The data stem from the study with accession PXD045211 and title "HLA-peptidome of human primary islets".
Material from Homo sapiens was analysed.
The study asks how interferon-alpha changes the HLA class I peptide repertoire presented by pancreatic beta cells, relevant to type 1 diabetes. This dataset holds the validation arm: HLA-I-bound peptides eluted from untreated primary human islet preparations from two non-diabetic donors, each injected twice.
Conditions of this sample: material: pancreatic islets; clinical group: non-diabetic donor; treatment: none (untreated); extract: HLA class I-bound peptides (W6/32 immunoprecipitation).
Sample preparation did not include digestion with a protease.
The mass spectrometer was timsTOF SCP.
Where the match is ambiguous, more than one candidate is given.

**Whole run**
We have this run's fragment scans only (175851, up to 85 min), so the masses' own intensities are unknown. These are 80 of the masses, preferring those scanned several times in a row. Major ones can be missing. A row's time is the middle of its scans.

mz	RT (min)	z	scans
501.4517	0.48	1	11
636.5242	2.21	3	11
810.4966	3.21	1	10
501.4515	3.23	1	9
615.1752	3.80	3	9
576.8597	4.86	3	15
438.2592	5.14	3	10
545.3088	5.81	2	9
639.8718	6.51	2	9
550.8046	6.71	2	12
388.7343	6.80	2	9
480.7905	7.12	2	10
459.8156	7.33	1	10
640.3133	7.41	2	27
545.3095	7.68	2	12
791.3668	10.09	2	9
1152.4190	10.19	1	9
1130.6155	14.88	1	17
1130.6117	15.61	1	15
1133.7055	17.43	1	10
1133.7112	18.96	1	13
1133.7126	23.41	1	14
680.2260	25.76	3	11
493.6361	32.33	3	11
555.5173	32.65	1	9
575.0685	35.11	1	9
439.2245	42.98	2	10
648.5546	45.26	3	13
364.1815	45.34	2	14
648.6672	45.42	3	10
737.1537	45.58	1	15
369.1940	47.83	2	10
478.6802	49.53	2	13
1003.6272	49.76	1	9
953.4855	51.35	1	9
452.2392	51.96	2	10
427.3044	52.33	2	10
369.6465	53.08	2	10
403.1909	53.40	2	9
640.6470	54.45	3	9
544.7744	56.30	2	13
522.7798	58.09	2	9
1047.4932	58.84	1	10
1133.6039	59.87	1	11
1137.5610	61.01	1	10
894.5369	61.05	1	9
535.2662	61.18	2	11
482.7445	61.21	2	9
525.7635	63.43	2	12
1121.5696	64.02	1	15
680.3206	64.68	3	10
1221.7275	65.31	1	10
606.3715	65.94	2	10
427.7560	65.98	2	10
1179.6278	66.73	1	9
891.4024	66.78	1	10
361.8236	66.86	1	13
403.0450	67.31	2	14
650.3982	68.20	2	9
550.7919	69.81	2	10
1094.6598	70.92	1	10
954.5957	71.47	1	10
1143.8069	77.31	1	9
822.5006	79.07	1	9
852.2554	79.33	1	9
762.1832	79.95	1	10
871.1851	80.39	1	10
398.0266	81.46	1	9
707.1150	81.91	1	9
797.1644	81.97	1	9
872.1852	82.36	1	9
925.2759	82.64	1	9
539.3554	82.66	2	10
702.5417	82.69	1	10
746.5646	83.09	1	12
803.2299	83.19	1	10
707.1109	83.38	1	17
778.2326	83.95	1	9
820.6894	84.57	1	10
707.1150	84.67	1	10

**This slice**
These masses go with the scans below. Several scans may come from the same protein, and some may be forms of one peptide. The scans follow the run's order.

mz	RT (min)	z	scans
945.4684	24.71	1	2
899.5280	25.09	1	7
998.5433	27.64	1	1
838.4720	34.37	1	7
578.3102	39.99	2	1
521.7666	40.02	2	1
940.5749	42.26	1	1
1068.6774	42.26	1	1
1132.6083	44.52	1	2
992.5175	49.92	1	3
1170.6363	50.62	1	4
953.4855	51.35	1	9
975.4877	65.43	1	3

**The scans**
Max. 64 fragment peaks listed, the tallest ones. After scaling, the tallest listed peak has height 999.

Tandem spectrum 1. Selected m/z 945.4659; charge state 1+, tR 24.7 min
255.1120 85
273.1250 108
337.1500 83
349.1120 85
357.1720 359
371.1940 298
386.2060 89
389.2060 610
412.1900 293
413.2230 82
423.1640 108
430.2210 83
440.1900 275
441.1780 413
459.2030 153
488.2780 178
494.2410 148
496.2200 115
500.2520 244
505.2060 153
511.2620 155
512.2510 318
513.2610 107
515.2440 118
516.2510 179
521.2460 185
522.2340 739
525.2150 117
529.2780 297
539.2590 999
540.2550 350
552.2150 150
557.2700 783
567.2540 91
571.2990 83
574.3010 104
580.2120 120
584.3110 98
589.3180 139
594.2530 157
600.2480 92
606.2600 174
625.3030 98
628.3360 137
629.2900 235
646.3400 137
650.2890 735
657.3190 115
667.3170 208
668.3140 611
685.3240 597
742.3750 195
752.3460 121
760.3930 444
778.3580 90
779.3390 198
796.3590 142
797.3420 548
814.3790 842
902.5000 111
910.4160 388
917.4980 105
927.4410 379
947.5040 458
Call: GQNGTVQEI - confident, 99%
Fragment ions: y3 (389.2060) | y4 (488.2780) | y5 (589.3180) | y6 (646.3400) | y7 (760.3930) | b6 (557.2700) | b7 (685.3240) | b8 (814.3790) | y3-H2O (371.1940) | y5-H2O (571.2990) | y6-H2O (628.3360) | y7-H2O (742.3750) | b5-H2O (440.1900) | b5-NH3 (441.1780) | b6-H2O (539.2590) | b6-NH3 (540.2550) | b7-H2O (667.3170) | b7-NH3 (668.3140) | b8-H2O (796.3590) | b8-NH3 (797.3420) | a6 (529.2780) | prec-H2O (927.4410) | int. NGT-H2O (255.1120) | int. NGT (273.1250) | int. GTVQ (386.2060)

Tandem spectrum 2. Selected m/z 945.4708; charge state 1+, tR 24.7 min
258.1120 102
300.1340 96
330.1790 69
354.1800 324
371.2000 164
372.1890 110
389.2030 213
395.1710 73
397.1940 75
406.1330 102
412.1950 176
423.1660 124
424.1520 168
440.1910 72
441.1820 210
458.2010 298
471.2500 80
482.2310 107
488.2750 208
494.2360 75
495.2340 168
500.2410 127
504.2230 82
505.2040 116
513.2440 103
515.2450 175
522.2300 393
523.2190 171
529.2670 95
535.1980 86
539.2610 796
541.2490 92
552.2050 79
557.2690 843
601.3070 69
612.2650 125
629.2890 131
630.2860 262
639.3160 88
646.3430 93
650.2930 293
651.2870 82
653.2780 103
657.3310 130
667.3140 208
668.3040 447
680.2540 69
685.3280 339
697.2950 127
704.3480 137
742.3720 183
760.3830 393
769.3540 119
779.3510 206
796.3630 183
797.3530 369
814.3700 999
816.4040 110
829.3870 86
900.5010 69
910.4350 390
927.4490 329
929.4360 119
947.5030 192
Same precursor as scan 1 and at about the same time. Shared peaks include that scan's b6, b7, b8, y3, y4, y6 and y7.
Call: GQNGTVQEI - confident, 99%
Fragment ions: y3 (389.2030) | y4 (488.2750) | y6 (646.3430) | y7 (760.3830) | b3 (300.1340) | b5 (458.2010) | b6 (557.2690) | b7 (685.3280) | b8 (814.3700) | y4-NH3 (471.2500) | y7-H2O (742.3720) | b5-H2O (440.1910) | b6-H2O (539.2610) | b7-H2O (667.3140) | b7-NH3 (668.3040) | b8-H2O (796.3630) | a6 (529.2670) | a7 (657.3310) | prec-H2O (927.4490) | int. QE (258.1120) | int. NGTV (372.1890)

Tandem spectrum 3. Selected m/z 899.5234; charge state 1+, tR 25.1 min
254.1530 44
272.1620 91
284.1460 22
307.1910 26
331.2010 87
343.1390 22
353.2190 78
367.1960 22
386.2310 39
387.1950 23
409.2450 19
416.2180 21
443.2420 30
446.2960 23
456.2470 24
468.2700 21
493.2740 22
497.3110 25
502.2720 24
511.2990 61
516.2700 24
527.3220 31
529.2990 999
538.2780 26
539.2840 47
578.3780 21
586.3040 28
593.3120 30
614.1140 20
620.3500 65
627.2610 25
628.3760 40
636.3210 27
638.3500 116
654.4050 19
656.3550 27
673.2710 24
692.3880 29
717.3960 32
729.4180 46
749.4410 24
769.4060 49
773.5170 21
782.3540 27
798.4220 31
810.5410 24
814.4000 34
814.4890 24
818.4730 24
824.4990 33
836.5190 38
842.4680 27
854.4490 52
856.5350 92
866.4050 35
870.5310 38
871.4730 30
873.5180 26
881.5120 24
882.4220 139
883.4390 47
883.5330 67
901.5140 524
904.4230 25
Call: GLTVPTSPK - confident, 99%
Fragment ions: y3 (331.2010) | y5 (529.2990) | y6 (628.3760) | y7 (729.4180) | y8 (842.4680) | b3 (272.1620) | b5 (468.2700) | b7 (656.3550) | y5-H2O (511.2990) | y8-H2O (824.4990) | b4-H2O (353.2190) | b7-H2O (638.3500) | prec-H2O (881.5120)

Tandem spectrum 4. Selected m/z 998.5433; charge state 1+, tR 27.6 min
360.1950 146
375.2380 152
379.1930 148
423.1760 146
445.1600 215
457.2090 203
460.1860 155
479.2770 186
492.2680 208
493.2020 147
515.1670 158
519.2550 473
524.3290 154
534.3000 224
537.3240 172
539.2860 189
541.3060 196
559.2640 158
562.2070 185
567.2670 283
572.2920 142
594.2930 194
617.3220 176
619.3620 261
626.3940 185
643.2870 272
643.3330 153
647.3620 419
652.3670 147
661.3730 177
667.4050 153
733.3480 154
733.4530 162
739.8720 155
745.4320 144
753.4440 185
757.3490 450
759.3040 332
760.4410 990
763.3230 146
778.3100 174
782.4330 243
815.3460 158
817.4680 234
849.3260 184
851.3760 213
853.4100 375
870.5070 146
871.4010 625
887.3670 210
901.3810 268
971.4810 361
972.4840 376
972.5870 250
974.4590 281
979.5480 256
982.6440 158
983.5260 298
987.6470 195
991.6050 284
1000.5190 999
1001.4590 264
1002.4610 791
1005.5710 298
Call: KLYAGQVGY - confident, 99%
Fragment ions: y6 (594.2930) | b6 (661.3730) | b7 (760.4410) | b8 (817.4680) | y8-NH3 (853.4100)

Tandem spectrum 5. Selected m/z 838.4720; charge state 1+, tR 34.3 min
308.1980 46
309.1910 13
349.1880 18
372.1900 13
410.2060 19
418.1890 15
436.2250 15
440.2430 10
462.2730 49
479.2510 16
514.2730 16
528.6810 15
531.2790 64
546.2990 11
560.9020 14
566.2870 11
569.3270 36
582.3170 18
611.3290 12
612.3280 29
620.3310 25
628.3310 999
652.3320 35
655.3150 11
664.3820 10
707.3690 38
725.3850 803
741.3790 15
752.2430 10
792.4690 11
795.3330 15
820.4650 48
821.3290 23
Call: IPPPQSSL - tentative, 55%; IPPPGGTSL - doubtful, 35%
Fragment ions, taking the likeliest candidate: y5 (531.2790) | y6 (628.3310) | y7 (725.3850) | b3 (308.1980) | b7 (707.3690) | prec-H2O (820.4650) | int. PPQS (410.2060)

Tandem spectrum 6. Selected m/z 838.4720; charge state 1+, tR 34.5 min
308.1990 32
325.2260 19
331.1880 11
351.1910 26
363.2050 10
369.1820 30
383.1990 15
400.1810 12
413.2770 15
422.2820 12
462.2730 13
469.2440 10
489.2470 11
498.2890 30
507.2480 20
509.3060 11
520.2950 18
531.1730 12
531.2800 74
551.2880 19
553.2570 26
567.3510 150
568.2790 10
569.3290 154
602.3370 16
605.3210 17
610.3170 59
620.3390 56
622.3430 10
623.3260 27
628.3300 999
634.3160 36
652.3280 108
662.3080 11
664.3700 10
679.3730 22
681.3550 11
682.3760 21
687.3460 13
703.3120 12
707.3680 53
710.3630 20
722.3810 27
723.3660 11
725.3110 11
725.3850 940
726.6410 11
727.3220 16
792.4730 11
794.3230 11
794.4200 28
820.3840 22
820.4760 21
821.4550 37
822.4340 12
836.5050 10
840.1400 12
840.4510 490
Call: IPPPQSSL - leaning, 65%; IPPPGGTSL - doubtful, 20%
Fragment ions, taking the likeliest candidate: y5 (531.2800) | y6 (628.3300) | y7 (725.3850) | b3 (308.1990) | b6 (620.3390) | b7 (707.3680) | y6-H2O (610.3170) | b6-H2O (602.3370) | a7 (679.3730) | prec-H2O (820.4760) | prec-NH3 (821.4550) | int. PQSS (400.1810)

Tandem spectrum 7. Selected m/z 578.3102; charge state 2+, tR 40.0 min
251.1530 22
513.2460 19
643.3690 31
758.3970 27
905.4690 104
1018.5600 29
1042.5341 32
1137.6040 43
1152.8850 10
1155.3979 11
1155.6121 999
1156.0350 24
Call: HLFDFAHRL - confident, 99%
Fragment ions: y5 (643.3690) | y6 (758.3970) | y7 (905.4690) | y8 (1018.5600) | b2 (251.1530) | b4 (513.2460) | prec (1155.6121)

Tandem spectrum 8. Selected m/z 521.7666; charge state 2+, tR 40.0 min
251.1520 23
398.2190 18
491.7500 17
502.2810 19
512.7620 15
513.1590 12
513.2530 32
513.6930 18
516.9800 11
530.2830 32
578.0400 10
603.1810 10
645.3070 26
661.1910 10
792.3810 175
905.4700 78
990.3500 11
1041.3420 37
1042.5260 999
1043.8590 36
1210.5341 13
Compared with scan 7, the neutral mass is about 113.09 Da lighter. The peaks in common include that scan's b2 and b4. Moved by the same mass: that scan's y5 to 530.2830 (y4 here), y6 to 645.3070 (y5 here), y7 to 792.3810 (y6 here), y8 to 905.4700 (y7 here).
Call: HLFDFAHR - confident, 99%
Fragment ions: y4 (530.2830) | y5 (645.3070) | y6 (792.3810) | y7 (905.4700) | b2 (251.1520) | b3 (398.2190) | b4 (513.2530) | prec-H2O(2+) (512.7620) | prec (1042.5260)

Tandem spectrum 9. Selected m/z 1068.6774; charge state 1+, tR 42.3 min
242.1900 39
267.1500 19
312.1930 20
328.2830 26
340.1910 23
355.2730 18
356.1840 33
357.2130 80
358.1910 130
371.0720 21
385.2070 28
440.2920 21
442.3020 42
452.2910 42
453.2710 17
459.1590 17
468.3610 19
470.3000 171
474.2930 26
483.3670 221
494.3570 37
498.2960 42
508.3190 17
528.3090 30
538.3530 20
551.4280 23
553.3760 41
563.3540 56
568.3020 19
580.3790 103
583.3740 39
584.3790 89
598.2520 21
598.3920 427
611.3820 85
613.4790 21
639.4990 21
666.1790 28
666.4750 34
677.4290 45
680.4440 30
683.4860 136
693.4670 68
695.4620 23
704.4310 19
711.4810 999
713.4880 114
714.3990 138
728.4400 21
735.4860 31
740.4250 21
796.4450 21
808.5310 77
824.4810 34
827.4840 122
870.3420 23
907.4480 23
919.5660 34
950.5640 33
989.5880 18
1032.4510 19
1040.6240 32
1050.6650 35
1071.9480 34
Call: KLLKDLPEL - confident, 99%
Fragment ions: y3 (358.1910) | y6 (714.3990) | y7 (827.4840) | b2 (242.1900) | b3 (355.2730) | b4 (483.3670) | b5 (598.3920) | b6 (711.4810) | b7 (808.5310) | y3-H2O (340.1910) | y4-H2O (453.2710) | y5-H2O (568.3020) | b5-H2O (580.3790) | b6-H2O (693.4670) | b8-H2O (919.5660) | a6 (683.4860) | prec-H2O (1050.6650) | int. LKD (357.2130) | int. LLKD (470.3000)

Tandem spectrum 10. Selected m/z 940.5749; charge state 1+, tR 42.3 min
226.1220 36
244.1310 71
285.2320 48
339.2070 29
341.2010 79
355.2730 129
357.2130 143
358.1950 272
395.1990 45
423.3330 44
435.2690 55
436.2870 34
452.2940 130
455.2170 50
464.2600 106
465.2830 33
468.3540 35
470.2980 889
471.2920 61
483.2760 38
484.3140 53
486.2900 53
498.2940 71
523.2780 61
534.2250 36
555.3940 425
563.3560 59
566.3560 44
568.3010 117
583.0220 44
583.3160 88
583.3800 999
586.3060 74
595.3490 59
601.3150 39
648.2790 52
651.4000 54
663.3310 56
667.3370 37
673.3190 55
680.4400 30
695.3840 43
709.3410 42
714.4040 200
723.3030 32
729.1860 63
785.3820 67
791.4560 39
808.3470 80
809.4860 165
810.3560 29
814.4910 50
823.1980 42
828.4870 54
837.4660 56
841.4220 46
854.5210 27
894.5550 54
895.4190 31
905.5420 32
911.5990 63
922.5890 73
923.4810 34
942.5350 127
Relative to scan 9, this peptide measures about 128.10 Da lighter. The peaks in common include that scan's y3 and y6. Moved by the same mass: scan 9's b4 to 355.2730 (b3 here), b5 to 470.2980 (b4 here), b6 to 583.3800 (b5 here), b7 to 680.4400 (b6 here).
Call: LLKDLPEL - fairly confident, 95%
Fragment ions: y3 (358.1950) | y4 (471.2920) | y5 (586.3060) | y6 (714.4040) | b3 (355.2730) | b4 (470.2980) | b5 (583.3800) | b6 (680.4400) | b7 (809.4860) | y5-H2O (568.3010) | b4-H2O (452.2940) | b5-NH3 (566.3560) | b7-H2O (791.4560) | a5 (555.3940) | prec-H2O (922.5890) | int. KD (244.1310) | int. LKD (357.2130) | int. DLPE (455.2170)

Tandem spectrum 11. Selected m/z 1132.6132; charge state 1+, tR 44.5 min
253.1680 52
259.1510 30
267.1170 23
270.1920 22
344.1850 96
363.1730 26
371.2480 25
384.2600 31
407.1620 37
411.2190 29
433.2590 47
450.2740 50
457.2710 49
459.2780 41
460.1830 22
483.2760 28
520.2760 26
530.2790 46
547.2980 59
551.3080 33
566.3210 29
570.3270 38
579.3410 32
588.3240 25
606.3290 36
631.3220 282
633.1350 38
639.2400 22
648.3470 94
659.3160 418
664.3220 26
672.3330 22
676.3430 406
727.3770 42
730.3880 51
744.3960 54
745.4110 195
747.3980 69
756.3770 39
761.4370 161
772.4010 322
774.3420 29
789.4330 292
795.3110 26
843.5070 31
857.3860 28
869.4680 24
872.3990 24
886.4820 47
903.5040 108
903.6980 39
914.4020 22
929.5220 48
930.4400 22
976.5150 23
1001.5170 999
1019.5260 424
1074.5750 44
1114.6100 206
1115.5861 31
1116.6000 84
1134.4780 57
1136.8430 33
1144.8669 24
Call: RIYNEIPDI - confident, 99%
Fragment ions: y3 (344.1850) | y4 (457.2710) | y8 (976.5150) | b2 (270.1920) | b3 (433.2590) | b4 (547.2980) | b5 (676.3430) | b6 (789.4330) | b7 (886.4820) | b8 (1001.5170) | b4-NH3 (530.2790) | b5-NH3 (659.3160) | b6-NH3 (772.4010) | b7-NH3 (869.4680) | a5 (648.3470) | a6 (761.4370) | prec-H2O (1114.6100) | prec-NH3 (1115.5861) | int. YNE (407.1620)

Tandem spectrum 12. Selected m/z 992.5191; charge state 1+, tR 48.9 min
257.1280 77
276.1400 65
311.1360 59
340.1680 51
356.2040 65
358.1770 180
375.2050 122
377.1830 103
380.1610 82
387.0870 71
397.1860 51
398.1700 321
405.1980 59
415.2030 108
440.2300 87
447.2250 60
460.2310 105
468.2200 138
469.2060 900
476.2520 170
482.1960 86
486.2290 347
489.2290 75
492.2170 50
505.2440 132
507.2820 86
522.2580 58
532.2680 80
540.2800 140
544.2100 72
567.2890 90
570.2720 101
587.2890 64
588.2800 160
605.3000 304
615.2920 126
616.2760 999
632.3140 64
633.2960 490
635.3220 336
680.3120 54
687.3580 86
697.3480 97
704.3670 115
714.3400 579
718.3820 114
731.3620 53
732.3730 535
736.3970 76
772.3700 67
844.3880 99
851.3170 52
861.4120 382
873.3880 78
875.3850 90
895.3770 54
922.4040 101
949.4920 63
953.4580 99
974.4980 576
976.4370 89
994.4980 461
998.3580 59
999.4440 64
Call: QQTGAFVEI - confident, 99%
Fragment ions: y4 (507.2820) | y6 (635.3220) | y7 (736.3970) | b2 (257.1280) | b3 (358.1770) | b4 (415.2030) | b5 (486.2290) | b6 (633.2960) | b7 (732.3730) | b8 (861.4120) | y7-H2O (718.3820) | b4-H2O (397.1860) | b4-NH3 (398.1700) | b5-H2O (468.2200) | b5-NH3 (469.2060) | b6-H2O (615.2920) | b6-NH3 (616.2760) | b7-H2O (714.3400) | b8-NH3 (844.3880) | a6 (605.3000) | a7 (704.3670) | prec-H2O (974.4980) | int. GAF (276.1400) | int. GAFV (375.2050) | int. TGAF (377.1830) | int. AFVE (447.2250)

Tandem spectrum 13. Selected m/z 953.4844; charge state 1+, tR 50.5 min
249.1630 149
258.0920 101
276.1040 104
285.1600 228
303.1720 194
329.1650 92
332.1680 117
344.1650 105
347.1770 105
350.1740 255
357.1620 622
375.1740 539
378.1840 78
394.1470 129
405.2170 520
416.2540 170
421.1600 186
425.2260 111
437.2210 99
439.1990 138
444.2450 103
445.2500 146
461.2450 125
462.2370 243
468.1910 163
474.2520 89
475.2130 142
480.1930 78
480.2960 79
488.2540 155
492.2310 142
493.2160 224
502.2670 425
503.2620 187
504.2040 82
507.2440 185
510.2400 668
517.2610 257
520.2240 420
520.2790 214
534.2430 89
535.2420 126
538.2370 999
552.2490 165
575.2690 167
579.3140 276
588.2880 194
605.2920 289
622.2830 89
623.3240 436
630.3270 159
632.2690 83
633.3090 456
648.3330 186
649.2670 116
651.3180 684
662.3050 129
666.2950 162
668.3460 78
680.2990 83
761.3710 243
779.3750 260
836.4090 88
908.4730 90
Call: GMSVYIQGV - confident, 99%
Fragment ions: y3 (303.1720) | y4 (416.2540) | y5 (579.3140) | b3 (276.1040) | b4 (375.1740) | b5 (538.2370) | b6 (651.3180) | b7 (779.3750) | b8 (836.4090) | y3-H2O (285.1600) | b4-H2O (357.1620) | b5-H2O (520.2240) | b6-H2O (633.3090) | b7-H2O (761.3710) | a4 (347.1770) | a5 (510.2400) | a6 (623.3240) | int. SVY-H2O (332.1680) | int. SVY (350.1740) | int. YIQ (405.2170) | int. YIQG (462.2370)

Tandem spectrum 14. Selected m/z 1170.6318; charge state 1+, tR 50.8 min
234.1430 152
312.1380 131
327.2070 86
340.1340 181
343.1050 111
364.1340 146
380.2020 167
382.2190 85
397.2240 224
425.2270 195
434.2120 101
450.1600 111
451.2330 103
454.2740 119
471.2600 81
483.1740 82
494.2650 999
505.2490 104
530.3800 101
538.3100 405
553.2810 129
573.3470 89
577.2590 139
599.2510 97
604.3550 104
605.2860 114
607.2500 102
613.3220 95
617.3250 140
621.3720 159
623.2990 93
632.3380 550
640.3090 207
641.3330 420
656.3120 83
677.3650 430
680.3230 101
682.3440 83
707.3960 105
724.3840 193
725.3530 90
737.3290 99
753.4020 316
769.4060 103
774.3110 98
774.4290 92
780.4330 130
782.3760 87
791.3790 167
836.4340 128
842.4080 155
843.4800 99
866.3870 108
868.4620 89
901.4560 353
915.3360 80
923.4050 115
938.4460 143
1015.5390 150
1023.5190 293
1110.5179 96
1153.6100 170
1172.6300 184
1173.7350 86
Call: GVIPYFPYSK - confident, 99%
Fragment ions: y2 (234.1430) | y3 (397.2240) | y4 (494.2650) | y5 (641.3330) | y7 (901.4560) | b6 (677.3650) | b7 (774.4290) | prec-NH3 (1153.6100) | int. PYFP (505.2490)

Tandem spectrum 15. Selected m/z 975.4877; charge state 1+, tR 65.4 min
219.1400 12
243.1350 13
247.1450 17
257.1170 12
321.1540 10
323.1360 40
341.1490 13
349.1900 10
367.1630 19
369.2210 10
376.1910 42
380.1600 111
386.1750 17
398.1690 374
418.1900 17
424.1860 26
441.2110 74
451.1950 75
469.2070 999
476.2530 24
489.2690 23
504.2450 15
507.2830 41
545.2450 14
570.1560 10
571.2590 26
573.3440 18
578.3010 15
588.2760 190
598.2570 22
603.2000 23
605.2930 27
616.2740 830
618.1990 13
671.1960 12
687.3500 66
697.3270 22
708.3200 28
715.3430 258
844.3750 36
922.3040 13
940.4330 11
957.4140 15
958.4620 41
Compared with scan 12, the neutral mass is about 17.03 Da lighter. Recurring here: scan 12's y4. Shifted by that mass: that scan's b3 to 341.1490, b4 to 398.1690, b5 to 469.2070, b6 to 616.2740, b7 to 715.3430.
Call: [Gln->pyro-Glu]-QQTGAFVEI - confident, 99%
Fragment ions: y4 (507.2830) | b3 (341.1490) | b4 (398.1690) | b5 (469.2070) | b6 (616.2740) | b7 (715.3430) | b8 (844.3750) | y2-H2O (243.1350) | y4-H2O (489.2690) | b4-H2O (380.1600) | b5-H2O (451.1950) | b6-H2O (598.2570) | b7-H2O (697.3270) | a5 (441.2110) | a6 (588.2760) | a7 (687.3500) | prec-NH3 (958.4620) | int. FV (247.1450) | int. FVE (376.1910)

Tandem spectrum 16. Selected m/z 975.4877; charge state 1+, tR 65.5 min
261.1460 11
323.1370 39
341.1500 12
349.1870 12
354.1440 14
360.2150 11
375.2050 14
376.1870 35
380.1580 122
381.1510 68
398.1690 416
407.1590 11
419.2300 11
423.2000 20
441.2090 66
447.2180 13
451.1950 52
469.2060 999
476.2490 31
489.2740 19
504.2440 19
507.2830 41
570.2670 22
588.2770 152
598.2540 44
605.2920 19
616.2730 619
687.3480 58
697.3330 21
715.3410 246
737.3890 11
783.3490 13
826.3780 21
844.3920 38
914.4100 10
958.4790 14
Same precursor as scan 15 and at about the same time. The peaks in common include that scan's b3, b4, b5, b6, b7, b8 and y4.
Call: [Gln->pyro-Glu]-QQTGAFVEI - confident, 99%
Fragment ions: y2 (261.1460) | y3 (360.2150) | y4 (507.2830) | b3 (341.1500) | b4 (398.1690) | b5 (469.2060) | b6 (616.2730) | b7 (715.3410) | b8 (844.3920) | y4-H2O (489.2740) | b4-H2O (380.1580) | b5-H2O (451.1950) | b7-H2O (697.3330) | b8-H2O (826.3780) | a5 (441.2090) | a6 (588.2770) | a7 (687.3480) | int. GAFV (375.2050) | int. FVE (376.1870)

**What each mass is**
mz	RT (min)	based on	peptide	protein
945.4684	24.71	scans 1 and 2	GQNGTVQEI	KHSRP
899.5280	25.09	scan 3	GLTVPTSPK	PDCD4
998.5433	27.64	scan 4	KLYAGQVGY	GUF1
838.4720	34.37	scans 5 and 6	IPPPQSSL (uncertain)	-
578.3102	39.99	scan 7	HLFDFAHRL	LGALS4
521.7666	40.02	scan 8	HLFDFAHR	LGALS4
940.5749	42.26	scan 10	LLKDLPEL	PDCD4
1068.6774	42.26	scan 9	KLLKDLPEL	PDCD4
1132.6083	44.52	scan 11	RIYNEIPDI	PDCD4
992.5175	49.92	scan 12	QQTGAFVEI	KHSRP
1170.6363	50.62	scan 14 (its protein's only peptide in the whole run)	GVIPYFPYSK	PRPSAP1 (or a close relative) (rests on one peptide)
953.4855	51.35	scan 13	GMSVYIQGV	LGALS4
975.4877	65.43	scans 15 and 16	[Gln->pyro-Glu]-QQTGAFVEI	KHSRP

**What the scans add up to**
- Scans 1, 2, 12, 15 and 16: 2 peptides of Far upstream element-binding protein 2 (KHSRP, Q92945). These scans cover residues 230-238 and 452-460 of its 711 residues.
- Scans 3, 9, 10 and 11: 4 peptides of Programmed cell death protein 4 (PDCD4, Q53EL6). These scans cover residues 88-96, 242-250 and 407-415 of its 469 residues.
- Scans 7, 8 and 13: 3 peptides of Galectin-4 (LGALS4, P56470). These scans cover residues 30-38 and 293-301 of its 323 residues.